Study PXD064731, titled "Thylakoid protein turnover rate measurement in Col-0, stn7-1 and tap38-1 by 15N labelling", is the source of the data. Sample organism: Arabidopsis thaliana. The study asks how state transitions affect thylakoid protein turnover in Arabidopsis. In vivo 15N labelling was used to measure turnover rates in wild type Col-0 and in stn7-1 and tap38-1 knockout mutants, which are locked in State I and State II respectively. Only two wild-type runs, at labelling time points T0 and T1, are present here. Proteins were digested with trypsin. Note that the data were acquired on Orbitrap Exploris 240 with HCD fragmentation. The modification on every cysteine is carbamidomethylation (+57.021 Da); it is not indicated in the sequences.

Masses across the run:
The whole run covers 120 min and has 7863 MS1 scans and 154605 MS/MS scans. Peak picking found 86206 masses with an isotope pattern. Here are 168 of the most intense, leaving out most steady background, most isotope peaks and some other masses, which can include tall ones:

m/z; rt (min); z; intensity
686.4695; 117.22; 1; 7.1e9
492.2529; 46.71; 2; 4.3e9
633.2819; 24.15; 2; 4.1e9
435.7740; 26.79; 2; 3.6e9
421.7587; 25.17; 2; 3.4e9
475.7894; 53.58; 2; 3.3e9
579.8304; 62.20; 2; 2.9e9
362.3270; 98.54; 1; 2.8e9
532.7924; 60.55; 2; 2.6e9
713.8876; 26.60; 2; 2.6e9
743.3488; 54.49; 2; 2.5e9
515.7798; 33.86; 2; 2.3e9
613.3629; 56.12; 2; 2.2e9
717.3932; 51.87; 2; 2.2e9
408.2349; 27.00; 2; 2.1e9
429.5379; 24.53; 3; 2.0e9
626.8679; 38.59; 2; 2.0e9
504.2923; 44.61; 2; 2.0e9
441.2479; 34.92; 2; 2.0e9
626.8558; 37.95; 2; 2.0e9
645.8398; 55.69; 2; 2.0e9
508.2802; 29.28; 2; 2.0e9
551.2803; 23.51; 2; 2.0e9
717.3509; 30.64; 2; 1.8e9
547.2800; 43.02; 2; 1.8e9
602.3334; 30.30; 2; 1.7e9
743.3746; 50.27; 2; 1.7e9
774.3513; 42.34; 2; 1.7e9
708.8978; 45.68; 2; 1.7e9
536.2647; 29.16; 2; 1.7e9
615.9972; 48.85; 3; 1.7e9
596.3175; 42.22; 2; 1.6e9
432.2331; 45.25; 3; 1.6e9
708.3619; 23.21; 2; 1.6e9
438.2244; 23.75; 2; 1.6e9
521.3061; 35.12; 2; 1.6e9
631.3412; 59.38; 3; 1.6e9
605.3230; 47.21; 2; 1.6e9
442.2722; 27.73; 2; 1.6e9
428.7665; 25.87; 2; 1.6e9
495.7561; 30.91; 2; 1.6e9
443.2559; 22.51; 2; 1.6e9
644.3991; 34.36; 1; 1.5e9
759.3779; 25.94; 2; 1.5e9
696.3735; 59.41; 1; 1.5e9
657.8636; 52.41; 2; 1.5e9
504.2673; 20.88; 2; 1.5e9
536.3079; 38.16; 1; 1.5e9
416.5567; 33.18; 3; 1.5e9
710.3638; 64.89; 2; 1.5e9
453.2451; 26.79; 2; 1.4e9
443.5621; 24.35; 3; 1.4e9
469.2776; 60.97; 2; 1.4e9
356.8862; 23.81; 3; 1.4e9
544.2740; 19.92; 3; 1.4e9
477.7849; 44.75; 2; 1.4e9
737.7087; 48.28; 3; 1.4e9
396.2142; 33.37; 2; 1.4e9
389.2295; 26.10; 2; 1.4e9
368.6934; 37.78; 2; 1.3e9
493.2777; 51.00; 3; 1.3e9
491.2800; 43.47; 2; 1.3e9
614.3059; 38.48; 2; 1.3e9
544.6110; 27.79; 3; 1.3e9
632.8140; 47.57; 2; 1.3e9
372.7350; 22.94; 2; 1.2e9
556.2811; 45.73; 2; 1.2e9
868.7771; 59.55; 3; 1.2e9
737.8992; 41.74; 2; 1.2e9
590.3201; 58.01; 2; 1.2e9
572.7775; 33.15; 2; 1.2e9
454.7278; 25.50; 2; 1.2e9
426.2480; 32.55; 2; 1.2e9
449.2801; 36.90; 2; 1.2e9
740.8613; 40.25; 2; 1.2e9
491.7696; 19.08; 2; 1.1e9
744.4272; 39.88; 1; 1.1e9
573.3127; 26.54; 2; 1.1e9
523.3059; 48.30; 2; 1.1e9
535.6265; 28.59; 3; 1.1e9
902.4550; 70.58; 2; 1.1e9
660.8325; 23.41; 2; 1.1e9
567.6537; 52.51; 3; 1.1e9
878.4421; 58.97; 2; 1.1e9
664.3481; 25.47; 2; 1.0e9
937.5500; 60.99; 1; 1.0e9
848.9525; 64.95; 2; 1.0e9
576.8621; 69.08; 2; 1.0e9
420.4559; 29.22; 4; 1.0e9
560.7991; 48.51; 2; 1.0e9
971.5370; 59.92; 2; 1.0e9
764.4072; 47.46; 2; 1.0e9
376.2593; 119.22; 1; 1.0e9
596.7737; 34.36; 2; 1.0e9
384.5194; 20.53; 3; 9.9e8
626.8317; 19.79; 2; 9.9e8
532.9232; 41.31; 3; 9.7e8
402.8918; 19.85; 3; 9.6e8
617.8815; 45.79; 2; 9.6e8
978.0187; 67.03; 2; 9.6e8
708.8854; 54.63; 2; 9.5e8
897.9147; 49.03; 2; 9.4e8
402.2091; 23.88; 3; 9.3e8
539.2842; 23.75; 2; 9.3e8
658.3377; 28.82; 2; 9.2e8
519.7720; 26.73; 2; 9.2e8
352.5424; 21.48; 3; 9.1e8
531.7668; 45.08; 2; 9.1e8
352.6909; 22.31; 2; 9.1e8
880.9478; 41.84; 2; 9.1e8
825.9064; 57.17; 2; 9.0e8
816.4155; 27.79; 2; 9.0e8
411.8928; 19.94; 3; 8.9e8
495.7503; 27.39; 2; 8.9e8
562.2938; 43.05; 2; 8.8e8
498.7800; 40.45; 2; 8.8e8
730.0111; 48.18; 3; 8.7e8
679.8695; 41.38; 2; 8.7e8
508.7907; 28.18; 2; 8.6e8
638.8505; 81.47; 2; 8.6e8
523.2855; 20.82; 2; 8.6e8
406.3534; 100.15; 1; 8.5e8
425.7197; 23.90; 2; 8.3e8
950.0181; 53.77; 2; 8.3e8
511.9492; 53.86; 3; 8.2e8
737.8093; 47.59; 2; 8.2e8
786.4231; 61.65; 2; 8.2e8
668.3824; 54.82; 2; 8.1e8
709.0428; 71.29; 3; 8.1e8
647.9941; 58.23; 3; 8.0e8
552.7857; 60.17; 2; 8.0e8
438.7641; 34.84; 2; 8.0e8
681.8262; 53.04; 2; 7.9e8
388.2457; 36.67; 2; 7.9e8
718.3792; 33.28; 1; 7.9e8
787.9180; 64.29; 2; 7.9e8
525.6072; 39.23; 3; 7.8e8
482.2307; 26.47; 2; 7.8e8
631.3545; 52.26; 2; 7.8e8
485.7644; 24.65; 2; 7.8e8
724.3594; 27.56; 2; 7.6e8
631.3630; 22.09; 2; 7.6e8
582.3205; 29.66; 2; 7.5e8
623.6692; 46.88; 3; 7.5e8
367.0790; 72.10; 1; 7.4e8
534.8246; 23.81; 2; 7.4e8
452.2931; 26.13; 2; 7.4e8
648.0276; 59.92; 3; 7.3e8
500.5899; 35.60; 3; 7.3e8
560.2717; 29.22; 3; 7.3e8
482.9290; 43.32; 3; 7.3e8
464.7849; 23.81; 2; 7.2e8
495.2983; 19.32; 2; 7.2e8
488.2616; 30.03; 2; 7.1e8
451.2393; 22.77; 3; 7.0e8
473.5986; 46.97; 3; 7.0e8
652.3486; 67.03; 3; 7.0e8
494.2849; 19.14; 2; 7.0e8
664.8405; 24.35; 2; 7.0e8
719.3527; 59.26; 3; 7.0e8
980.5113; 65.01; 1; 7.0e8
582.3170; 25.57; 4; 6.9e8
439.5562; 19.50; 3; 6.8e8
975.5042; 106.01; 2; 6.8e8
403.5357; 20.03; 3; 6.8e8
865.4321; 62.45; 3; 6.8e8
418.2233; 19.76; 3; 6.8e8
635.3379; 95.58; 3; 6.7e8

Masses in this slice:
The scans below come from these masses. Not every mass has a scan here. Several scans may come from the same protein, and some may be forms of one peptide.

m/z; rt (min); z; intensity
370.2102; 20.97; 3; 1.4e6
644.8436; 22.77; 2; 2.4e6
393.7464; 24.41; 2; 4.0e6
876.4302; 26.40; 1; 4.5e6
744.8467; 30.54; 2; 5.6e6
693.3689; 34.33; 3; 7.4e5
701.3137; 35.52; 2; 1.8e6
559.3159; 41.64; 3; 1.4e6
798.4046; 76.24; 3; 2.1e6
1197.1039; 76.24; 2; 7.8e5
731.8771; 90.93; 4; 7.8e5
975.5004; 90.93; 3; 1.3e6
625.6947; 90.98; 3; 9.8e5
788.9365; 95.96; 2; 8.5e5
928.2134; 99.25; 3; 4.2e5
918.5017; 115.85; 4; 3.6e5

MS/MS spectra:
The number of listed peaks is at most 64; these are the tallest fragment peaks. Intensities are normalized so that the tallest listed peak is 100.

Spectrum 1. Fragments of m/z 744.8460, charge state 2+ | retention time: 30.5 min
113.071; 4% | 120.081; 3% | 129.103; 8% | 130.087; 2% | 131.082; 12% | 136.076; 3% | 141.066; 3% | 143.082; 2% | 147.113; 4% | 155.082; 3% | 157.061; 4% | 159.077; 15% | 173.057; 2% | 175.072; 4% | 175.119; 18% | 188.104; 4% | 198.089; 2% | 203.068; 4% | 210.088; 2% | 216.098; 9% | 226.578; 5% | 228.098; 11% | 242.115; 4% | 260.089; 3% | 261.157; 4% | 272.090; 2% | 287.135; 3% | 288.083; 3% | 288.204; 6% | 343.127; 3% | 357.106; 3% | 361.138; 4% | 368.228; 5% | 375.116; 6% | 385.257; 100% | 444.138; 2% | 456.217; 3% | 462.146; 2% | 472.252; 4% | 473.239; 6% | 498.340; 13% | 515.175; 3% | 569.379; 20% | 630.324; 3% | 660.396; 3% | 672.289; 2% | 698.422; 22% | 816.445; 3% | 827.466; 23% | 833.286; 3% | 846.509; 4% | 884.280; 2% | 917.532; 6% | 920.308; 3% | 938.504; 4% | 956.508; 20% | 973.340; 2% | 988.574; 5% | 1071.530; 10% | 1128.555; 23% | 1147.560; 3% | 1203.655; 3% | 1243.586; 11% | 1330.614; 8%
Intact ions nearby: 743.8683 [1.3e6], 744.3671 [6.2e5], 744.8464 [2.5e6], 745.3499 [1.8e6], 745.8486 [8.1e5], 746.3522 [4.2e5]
Assignments:
mz,ion
131.082,a2
141.066,b2-H2O
157.061,int(SS-H2O)
159.077,b2
173.057,int(DG)
175.072,int(SS)
175.119,y1
203.068,int(SD)
228.098,b3-H2O
260.089,int(SDG)
288.083,int(DGD)
288.204,y2
343.127,b4-H2O
361.138,b4
368.228,y3-NH3
375.116,int(SDGD)
385.257,y3
498.340,y4
515.175,b6-H2O
569.379,y5
698.422,y6
827.466,y7
920.308,b9
938.504,y8-H2O
956.508,y8
973.340,b10-H2O
1071.530,y9
1128.555,y10
1243.586,y11
1330.614,y12
Rank 1: ASSDGDEEEAIPLR (99%)
Source protein: Plastidic glucose transporter 4 (At5g16150, Q56ZZ7)

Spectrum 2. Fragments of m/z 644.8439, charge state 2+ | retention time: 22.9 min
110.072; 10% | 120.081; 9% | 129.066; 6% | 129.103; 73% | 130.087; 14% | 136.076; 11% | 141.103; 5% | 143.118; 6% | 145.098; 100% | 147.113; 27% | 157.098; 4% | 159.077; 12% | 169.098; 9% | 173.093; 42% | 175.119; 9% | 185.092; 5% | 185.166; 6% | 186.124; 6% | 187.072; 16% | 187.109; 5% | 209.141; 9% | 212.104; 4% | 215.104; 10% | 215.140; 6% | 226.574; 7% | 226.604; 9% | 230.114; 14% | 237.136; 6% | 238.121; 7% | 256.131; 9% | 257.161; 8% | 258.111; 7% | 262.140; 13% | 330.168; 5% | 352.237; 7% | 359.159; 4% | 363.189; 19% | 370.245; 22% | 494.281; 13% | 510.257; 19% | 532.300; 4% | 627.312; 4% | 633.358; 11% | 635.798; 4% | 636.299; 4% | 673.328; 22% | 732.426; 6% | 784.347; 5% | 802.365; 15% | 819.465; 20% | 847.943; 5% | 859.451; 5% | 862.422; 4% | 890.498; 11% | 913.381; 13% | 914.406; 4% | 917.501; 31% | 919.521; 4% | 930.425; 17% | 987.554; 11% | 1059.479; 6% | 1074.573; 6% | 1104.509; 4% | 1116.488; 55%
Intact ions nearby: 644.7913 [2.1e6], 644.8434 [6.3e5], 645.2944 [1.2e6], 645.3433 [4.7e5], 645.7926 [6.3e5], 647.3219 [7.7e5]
Assignments:
mz,ion
129.103,y1-H2O
130.087,y1-NH3
147.113,y1
187.109,a2
215.104,b2
494.281,y10++
633.358,y6
732.426,y7
819.465,y8
890.498,y9
987.554,y10
1074.573,y11
Rank 1: VDSPASVTAQSVK (99%)
Source protein: Dihydrolipoyl dehydrogenase 2, chloroplastic (LPD2, F4JLP5)

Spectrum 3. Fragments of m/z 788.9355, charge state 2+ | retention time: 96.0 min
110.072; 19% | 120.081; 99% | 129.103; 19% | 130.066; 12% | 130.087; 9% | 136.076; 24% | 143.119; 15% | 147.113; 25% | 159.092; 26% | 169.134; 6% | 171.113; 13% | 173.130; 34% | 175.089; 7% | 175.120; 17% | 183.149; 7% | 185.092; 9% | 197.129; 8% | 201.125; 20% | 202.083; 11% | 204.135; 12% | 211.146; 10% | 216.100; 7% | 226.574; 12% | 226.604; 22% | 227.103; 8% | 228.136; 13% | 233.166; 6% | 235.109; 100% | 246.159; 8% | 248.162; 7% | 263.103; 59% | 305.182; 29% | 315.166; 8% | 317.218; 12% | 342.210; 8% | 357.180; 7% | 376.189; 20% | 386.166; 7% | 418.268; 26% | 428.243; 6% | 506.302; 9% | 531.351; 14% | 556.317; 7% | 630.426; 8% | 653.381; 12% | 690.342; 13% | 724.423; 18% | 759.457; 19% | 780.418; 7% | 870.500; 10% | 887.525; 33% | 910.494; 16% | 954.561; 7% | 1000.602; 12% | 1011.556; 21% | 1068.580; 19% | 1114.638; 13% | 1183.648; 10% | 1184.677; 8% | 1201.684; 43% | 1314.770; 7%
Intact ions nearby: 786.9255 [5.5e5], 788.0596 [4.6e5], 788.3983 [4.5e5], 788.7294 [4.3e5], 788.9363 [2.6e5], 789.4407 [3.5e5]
Assignments:
mz,ion
120.081,imm. F
129.103,y1-H2O
130.087,y1-NH3
143.119,int(LG-CO)
147.113,y1
171.113,int(LG)
173.130,int(LS-CO)
201.125,int(LS)
202.083,int(SN)
228.136,int(NL)
235.109,a2
248.162,y2
263.103,b2
305.182,y3
315.166,int(LSN)
357.180,int(QEV)
376.189,b3
418.268,y4
531.351,y5
630.426,y6
690.342,b6
759.457,y7
780.418,precursor-NH3++
870.500,y8-NH3
887.525,y8
1000.602,y9
1201.684,y11
1314.770,y12
Rank 1: DFLSNLQEVILGTK (99%)
Source protein: Vacuolar cation/proton exchanger 1 (CAX1, Q39253)

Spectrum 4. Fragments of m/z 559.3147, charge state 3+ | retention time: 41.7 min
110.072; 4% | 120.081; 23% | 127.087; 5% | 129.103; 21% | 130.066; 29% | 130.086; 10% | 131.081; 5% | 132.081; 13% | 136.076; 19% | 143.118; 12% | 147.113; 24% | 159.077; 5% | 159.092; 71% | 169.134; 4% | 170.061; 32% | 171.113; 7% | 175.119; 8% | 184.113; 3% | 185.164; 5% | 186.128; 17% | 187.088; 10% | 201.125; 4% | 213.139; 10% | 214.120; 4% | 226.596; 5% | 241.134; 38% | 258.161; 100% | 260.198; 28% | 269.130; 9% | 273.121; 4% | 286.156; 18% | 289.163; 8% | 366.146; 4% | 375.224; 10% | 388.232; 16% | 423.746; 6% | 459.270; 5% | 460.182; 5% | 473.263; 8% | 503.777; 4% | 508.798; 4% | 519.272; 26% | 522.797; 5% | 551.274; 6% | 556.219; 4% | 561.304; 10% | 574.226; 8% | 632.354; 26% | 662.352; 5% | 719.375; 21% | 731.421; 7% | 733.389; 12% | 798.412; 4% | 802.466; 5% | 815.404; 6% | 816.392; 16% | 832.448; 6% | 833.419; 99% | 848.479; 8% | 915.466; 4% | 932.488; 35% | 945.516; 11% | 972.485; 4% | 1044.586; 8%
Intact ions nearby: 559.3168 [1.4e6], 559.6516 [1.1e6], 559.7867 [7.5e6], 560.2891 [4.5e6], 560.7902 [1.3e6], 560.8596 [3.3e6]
Assignments:
mz,ion
120.081,imm. F
175.119,y1
289.163,y3
388.232,y4
473.263,b8++
519.272,y5
522.797,b9++
632.354,y6
731.421,y7
802.466,y8
945.516,b8
1044.586,b9
Rank 1: AKREEIFAVIMVGGR (99%)
Source protein: Large ribosomal subunit protein bL21c (RPL21, P51412)
Likely interfering peptide: WVNGTWDLK (2+, m/z 559.79): y1 147.113, y2 260.198, b2 286.156, y3 375.224, y4 561.304, y5 662.352, y6 719.375, y7 833.419, y8 932.488

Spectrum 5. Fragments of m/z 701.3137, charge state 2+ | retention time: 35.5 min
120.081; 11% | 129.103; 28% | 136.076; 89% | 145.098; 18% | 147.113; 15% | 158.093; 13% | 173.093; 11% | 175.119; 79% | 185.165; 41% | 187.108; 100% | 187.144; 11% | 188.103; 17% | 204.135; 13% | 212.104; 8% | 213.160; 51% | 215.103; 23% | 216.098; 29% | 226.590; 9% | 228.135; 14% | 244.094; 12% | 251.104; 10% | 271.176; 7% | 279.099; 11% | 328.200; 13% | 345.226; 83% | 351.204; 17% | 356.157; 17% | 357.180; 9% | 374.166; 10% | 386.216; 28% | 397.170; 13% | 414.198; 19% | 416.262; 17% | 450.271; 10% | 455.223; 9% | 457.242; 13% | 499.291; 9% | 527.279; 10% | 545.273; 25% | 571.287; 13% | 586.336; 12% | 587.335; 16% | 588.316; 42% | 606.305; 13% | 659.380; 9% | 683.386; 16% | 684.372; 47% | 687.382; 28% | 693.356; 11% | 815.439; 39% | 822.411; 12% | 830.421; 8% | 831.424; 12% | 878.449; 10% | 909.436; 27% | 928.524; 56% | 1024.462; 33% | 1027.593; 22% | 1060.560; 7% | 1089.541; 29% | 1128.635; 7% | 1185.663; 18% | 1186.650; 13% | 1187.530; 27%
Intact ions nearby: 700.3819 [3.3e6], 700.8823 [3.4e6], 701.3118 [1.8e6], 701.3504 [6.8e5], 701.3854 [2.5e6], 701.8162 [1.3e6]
Assignments:
mz,ion
120.081,imm. F
129.103,y1-H2O
136.076,imm. Y
147.113,y1
187.108,a2
215.103,b2
351.204,y3
450.271,y4
455.223,y8++
693.356,y6
822.411,y7
909.436,y8
1024.462,y9
1187.530,y10
Rank 1: DVYDSENEVGFK (98%)
Source protein: hypothetical protein (At3g22210, A0A654F9L2)

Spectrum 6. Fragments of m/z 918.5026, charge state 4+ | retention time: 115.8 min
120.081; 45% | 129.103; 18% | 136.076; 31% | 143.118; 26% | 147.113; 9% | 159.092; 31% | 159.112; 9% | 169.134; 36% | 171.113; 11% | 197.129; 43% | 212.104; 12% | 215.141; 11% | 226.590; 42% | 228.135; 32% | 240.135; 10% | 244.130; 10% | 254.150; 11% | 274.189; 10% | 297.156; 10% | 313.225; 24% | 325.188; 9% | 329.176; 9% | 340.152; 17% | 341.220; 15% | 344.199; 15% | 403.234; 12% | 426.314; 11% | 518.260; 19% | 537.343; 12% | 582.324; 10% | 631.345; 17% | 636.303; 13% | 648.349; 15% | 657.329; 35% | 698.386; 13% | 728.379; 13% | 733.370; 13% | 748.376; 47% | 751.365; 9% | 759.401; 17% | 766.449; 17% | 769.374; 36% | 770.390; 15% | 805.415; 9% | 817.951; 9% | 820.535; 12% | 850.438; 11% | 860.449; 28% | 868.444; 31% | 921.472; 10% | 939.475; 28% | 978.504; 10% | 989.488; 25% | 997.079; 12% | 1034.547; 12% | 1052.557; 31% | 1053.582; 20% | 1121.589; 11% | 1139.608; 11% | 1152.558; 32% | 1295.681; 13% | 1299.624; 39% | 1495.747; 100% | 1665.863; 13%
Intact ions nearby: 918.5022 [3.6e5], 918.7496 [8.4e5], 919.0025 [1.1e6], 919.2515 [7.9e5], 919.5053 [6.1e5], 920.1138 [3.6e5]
Assignments:
mz,ion
120.081,imm. F
129.103,y1-H2O
136.076,imm. Y
143.118,int(VA-CO)
147.113,y1
169.134,int(PV-CO)
171.113,int(VA)
197.129,int(PV)
212.104,int(PN)
215.141,a2
228.135,int(GVA)
244.130,int(SVG)
340.152,b3-H2O
341.220,int(VALG)
344.199,int(PVF)
403.234,y4
518.260,y5
582.324,int(PNTVVA)
631.345,y6
636.303,int(PVFYE)
748.376,y13++
751.365,b7-H2O
759.401,y7
769.374,b7
850.438,b8-H2O
860.449,y8
868.444,b8
921.472,b9-H2O
939.475,b9
989.488,y9
1034.547,b10-H2O
1052.557,b10
1121.589,b11-H2O
1139.608,b11
1152.558,y10
1295.681,b13
1299.624,y11
1495.747,y13
1665.863,y15
Rank 1: ELDPNTVVAISVGVASVALGIGIPVFYETQIDNAAK (90%)
Source protein: Protein disulfide-isomerase LQY1, chloroplastic (LQY1, Q8GSJ6)

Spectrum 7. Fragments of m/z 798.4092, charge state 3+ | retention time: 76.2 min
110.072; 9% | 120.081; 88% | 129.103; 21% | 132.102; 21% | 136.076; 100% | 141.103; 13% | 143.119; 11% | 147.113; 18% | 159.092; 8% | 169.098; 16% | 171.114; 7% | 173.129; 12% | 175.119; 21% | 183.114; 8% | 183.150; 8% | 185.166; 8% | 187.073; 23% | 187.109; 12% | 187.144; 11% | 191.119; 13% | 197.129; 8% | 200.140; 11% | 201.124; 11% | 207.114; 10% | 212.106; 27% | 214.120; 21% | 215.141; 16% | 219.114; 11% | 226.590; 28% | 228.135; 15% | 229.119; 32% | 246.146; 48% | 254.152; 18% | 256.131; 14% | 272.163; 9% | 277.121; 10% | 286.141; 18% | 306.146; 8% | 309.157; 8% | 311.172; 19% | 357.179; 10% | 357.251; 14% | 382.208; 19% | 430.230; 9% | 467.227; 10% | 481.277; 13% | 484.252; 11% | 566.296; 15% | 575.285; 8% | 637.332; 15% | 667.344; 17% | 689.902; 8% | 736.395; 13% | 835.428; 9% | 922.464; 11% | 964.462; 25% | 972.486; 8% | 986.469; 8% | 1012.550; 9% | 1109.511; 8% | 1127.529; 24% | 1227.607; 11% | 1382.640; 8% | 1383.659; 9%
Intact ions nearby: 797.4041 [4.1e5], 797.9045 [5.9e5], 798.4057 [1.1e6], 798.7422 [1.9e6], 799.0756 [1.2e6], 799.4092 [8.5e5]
Assignments:
mz,ion
132.102,y1
136.076,imm. Y
187.144,a2
197.129,b2-H2O
215.141,b2
228.135,y2-H2O
229.119,y2-NH3
246.146,y2
254.152,b3-H2O
256.131,int(PAS)
272.163,b3
286.141,int(VGE)
311.172,int(PNV)
357.179,int(AVGE)
382.208,int(PNVA)
467.227,int(PASPN)
481.277,int(PNVAV)
566.296,int(PASPNV)
835.428,b8
964.462,b9
1109.511,b10-H2O
1127.529,b10
1382.640,b13
Rank 1: ITGITGYEEYPASPNVAVGEVNL (90%)
Source protein: Large ribosomal subunit protein bL21c (RPL21, P51412)

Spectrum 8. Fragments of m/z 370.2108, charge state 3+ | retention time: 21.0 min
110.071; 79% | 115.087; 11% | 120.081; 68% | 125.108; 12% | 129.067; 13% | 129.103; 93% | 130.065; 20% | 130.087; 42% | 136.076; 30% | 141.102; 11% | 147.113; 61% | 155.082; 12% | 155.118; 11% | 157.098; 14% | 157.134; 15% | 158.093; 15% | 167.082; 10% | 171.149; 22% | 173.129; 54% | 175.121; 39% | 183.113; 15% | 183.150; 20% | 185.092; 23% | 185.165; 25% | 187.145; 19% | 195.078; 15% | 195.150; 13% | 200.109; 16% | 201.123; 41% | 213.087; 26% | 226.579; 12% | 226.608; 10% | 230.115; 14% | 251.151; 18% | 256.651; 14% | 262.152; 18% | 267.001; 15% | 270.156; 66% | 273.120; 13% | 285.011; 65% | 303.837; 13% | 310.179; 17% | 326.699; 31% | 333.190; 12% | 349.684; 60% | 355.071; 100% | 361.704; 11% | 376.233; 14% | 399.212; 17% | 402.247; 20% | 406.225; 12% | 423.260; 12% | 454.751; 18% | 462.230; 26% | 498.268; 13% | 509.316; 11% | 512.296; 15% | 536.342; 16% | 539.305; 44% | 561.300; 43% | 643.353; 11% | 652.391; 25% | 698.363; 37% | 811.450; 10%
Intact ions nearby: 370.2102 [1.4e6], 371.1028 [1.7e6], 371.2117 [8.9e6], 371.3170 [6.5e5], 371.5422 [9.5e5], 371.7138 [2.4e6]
Assignments:
mz,ion
110.071,imm. H
158.093,y1-NH3
173.129,a2
175.121,y1
183.113,b2-H2O
201.123,b2
262.152,y2
333.190,y3
349.684,y6++
406.225,y7++
454.751,y8++
462.230,y4
498.268,y9++
561.300,y5
698.363,y6
811.450,y7
Rank 1: LSPLHVEASR (99%)
Source protein: 3-ketoacyl-CoA synthase 8 (KCS8, Q4V3C9)

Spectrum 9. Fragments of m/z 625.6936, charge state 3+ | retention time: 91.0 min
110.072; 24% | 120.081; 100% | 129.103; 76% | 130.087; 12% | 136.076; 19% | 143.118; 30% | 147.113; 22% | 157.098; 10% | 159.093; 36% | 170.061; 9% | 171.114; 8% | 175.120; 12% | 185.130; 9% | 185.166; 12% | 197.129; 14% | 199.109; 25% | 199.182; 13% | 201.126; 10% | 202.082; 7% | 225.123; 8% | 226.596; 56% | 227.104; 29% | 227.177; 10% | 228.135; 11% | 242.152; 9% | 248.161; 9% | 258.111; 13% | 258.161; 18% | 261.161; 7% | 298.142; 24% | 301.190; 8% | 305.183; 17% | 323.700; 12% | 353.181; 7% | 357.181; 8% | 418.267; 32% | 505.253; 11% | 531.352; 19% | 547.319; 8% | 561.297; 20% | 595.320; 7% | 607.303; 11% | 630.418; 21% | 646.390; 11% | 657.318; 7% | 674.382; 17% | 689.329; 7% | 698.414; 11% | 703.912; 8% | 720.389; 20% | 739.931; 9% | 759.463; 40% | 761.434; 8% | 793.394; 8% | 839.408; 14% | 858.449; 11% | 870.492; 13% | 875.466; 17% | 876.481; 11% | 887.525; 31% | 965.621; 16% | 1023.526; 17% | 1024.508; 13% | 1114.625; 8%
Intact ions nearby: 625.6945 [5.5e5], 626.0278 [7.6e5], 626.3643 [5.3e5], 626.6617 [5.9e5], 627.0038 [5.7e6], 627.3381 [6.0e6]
Relative to scan 3, this peptide measures about 298.20 Da heavier. Recurring here: scan 3's y1, y2, y3, y4, y5, y6, y7 and y8. Moved by the same mass: scan 3's b2 to 561.297 (b5 here), b3 to 674.382 (b6 here).
Assignments:
mz,ion
120.081,imm. F
129.103,y1-H2O
130.087,y1-NH3
143.118,a2
147.113,y1
171.114,b2
199.109,b4-NH3++
199.182,int(IL-CO)
201.126,y4-NH3++
202.082,int(SN)
227.177,int(IL)
228.135,int(NL)
242.152,int(LQ)
248.161,y2
258.111,int(QE)
261.161,int(FL)
305.183,y3
357.181,int(QEV)
418.267,y4
531.352,y5
561.297,b5
630.418,y6
646.390,a6
674.382,b6
720.389,b13-H2O++
759.463,y7
858.449,b8-NH3
870.492,y8-NH3
875.466,b8
887.525,y8
Rank 1: GLKDFLSNLQEVILGTK (99%)
Source protein: Vacuolar cation/proton exchanger 1 (CAX1, Q39253)

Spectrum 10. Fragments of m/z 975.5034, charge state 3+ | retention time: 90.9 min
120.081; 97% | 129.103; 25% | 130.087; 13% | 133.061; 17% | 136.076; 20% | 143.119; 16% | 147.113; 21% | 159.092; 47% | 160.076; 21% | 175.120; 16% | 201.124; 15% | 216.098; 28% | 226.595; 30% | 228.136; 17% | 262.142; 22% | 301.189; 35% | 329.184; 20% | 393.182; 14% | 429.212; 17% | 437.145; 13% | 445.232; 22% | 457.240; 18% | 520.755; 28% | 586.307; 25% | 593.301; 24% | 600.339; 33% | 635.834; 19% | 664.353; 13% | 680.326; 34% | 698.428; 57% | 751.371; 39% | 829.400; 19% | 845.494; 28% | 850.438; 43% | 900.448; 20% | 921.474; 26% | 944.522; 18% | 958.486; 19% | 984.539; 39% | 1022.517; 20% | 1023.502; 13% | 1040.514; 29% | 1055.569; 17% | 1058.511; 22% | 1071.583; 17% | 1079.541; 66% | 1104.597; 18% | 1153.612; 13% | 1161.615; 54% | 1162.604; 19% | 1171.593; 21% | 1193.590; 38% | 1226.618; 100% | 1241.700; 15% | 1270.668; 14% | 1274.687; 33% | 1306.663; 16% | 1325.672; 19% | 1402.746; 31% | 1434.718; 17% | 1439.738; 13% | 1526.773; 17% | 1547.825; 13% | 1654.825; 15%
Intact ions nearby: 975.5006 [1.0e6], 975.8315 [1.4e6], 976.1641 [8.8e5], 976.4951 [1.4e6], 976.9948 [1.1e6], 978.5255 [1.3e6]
Assignments:
mz,ion
120.081,imm. F
129.103,y1-H2O
130.087,y1-NH3
147.113,y1
201.124,int(SL)
216.098,b3
228.136,int(VGA)
262.142,y2
301.189,a4
329.184,b4
393.182,y3
457.240,b5
593.301,y5
680.326,y6
751.371,y7
829.400,b9
850.438,y8
900.448,b10
921.474,y9
1022.517,y10
1040.514,b12-H2O
1058.511,b12
1079.541,y11
1171.593,b13
1226.618,y12
1270.668,b14
1325.672,y13
1439.738,y14
1526.773,y15
1654.825,y17
Rank 1: SAGIQSDVAASALVGASNVFGTAVASSLMDK (99%)
Source protein: Plastidic glucose transporter 4 (At5g16150, Q56ZZ7)

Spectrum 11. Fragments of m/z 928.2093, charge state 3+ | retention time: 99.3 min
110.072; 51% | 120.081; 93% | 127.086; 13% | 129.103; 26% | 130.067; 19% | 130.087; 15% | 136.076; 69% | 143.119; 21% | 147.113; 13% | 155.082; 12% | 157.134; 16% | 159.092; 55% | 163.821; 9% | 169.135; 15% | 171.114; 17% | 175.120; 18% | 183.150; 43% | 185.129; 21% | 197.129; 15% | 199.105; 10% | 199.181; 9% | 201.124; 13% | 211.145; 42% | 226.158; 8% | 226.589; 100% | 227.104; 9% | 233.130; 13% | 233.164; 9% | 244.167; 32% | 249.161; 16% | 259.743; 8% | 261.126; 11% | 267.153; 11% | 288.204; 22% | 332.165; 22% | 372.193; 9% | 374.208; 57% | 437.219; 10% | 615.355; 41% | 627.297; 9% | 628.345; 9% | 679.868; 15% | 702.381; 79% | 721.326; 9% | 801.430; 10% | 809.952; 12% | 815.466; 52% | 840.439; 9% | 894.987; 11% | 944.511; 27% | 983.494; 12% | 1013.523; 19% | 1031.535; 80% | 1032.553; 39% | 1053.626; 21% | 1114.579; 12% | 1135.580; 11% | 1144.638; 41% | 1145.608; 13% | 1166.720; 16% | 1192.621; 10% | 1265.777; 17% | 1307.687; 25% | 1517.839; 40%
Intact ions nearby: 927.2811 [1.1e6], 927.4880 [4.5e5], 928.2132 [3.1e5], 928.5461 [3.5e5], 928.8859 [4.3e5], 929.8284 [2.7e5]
Assignments:
mz,ion
136.076,imm. Y
175.120,y1
199.181,a2
288.204,y2
374.208,int(PLY)
615.355,y5
702.381,y6
815.466,y7
944.511,y8
1013.523,y9-H2O
1031.535,y9
1053.626,b12
1144.638,y10
1166.720,b13
1265.777,b14
1307.687,y11
1517.839,y13
Rank 1: LLAGIGIGISSAIVPLYISEISPTEIR (90%)
Source protein: Plastidic glucose transporter 4 (At5g16150, Q56ZZ7)

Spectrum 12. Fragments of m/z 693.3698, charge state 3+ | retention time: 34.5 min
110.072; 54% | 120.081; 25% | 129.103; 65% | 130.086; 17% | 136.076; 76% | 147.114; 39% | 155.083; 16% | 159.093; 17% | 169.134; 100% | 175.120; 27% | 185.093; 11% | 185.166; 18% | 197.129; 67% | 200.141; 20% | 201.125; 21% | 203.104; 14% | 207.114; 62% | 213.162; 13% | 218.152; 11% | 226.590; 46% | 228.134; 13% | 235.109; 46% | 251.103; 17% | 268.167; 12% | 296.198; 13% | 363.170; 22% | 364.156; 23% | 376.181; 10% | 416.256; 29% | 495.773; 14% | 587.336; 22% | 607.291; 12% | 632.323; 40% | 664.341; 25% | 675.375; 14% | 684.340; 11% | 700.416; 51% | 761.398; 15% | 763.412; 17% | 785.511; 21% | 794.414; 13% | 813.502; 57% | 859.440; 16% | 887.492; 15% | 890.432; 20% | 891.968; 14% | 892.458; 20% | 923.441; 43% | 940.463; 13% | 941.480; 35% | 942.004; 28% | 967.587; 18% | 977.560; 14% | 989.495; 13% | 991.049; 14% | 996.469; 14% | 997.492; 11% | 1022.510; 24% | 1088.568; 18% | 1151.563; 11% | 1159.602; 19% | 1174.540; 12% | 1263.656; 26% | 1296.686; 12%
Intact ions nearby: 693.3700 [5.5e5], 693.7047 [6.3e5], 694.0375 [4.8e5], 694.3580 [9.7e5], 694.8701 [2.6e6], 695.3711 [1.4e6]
Assignments:
mz,ion
110.072,imm. H
129.103,y1-H2O
130.086,y1-NH3
147.114,y1
169.134,a2
197.129,b2
296.198,b3
376.181,y3
495.773,b10++
890.432,y8
891.968,y17++
941.480,y18++
989.495,y9
1088.568,y10
1159.602,y11
1296.686,y12
Rank 1: PVVTNATVHAVVESQGLNDK (90%)
Source protein: Large ribosomal subunit protein bL21c (RPL21, P51412)

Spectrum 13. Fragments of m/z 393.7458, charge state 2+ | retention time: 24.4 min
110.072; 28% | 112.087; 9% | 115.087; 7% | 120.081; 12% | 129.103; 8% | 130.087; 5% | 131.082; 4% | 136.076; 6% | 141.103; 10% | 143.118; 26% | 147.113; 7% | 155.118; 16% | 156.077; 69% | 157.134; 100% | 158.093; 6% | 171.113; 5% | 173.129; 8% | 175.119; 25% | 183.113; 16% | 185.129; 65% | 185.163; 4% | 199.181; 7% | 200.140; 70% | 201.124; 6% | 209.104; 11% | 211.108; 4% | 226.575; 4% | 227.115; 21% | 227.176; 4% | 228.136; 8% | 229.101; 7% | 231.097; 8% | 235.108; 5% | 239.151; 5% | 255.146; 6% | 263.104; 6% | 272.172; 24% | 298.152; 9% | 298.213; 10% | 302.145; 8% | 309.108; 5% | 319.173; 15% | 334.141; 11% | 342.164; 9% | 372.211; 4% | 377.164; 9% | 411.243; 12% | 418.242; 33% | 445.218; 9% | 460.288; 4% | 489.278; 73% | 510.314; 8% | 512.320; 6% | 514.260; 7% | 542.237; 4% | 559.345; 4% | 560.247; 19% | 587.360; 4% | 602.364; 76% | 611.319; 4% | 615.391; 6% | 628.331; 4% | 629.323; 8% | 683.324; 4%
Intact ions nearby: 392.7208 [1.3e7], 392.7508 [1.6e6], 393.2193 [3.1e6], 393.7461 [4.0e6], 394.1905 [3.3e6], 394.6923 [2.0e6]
Assignments:
mz,ion
112.087,imm. R-NH3
143.118,int(AV-CO)
157.134,a2
158.093,y1-NH3
171.113,int(AV)
175.119,y1
185.129,b2
199.181,int(LL-CO)
227.176,int(LL)
298.213,b3
302.145,y3-NH3
319.173,y3
418.242,y4
489.278,y5
602.364,y6
Rank 1: ALLAVSGR (80%)
Source protein: Dihydrolipoyl dehydrogenase 2, chloroplastic (LPD2, F4JLP5) (or a close relative), if the peptide is right

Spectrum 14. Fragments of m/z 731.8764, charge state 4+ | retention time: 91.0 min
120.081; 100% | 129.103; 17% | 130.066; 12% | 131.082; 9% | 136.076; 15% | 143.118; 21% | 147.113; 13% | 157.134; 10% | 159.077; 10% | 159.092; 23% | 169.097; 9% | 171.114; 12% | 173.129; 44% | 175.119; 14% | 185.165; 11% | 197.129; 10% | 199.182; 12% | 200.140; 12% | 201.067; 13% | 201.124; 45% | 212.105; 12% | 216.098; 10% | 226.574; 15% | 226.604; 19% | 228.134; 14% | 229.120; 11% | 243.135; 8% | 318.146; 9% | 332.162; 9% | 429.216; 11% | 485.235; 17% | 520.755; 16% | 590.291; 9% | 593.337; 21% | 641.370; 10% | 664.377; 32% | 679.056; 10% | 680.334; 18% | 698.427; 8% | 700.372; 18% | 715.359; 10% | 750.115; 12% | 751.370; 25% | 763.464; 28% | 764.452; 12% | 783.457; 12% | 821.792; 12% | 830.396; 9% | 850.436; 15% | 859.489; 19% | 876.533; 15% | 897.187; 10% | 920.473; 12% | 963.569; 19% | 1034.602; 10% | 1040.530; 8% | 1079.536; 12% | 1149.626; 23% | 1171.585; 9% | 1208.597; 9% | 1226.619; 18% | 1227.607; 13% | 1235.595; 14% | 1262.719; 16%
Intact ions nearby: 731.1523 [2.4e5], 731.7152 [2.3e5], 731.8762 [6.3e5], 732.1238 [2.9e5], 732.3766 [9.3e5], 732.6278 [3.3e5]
Same neutral mass as scan 10, at another charge and at about the same time. Shared peaks include that scan's b3, b13, y1, y6, y7, y8, y11 and y12.
Assignments:
mz,ion
120.081,imm. F
129.103,y1-H2O
131.082,a2
147.113,y1
159.077,b2
216.098,b3
228.134,int(VGA)
332.162,int(SLM)
680.334,y6
751.370,y7
850.436,y8
1079.536,y11
1171.585,b13
1208.597,y12-H2O
1226.619,y12
Rank 1: SAGIQSDVAASALVGASNVFGTAVASSLMDK (90%)
Source protein: Plastidic glucose transporter 4 (At5g16150, Q56ZZ7)
Likely interfering peptide: TVIDASLVAGFTIR (2+, m/z 731.92): y1 175.119, b2 201.124, y6 664.377, y8 876.533, y9 963.569, y10 1034.602, y11 1149.626, y12 1262.719

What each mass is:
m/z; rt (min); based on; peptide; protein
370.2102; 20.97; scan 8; LSPLHVEASR; KCS8
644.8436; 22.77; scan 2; VDSPASVTAQSVK; LPD2
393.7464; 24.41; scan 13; ALLAVSGR (uncertain); LPD2 (or a close relative), if the peptide is right
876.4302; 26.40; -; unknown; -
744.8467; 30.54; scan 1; ASSDGDEEEAIPLR; At5g16150
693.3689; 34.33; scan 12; PVVTNATVHAVVESQGLNDK; RPL21
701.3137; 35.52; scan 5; DVYDSENEVGFK; hypothetical protein (A0A654F9L2)
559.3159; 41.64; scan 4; AKREEIFAVIMVGGR; RPL21
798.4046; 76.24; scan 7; ITGITGYEEYPASPNVAVGEVNL; RPL21
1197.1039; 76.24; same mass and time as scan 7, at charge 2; ITGITGYEEYPASPNVAVGEVNL; RPL21
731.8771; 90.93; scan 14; SAGIQSDVAASALVGASNVFGTAVASSLMDK; At5g16150
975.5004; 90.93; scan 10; SAGIQSDVAASALVGASNVFGTAVASSLMDK; At5g16150
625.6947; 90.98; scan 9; GLKDFLSNLQEVILGTK; CAX1
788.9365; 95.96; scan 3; DFLSNLQEVILGTK; CAX1
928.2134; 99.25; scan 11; LLAGIGIGISSAIVPLYISEISPTEIR; At5g16150
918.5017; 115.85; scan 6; ELDPNTVVAISVGVASVALGIGIPVFYETQIDNAAK; LQY1

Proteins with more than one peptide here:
- Scans 1, 10, 11 and 14: 3 peptides of Plastidic glucose transporter 4 (At5g16150, Q56ZZ7). These scans cover residues 83-96, 205-231 and 374-404 of its 546 residues.
- Scans 3 and 9: 2 peptides of Vacuolar cation/proton exchanger 1 (CAX1, Q39253). These scans cover residues 58-74 of its 463 residues.
- Scans 4, 7 and 12: 3 peptides of Large ribosomal subunit protein bL21c (RPL21, P51412). These scans cover residues 95-109, 152-171 and 198-220 of its 220 residues.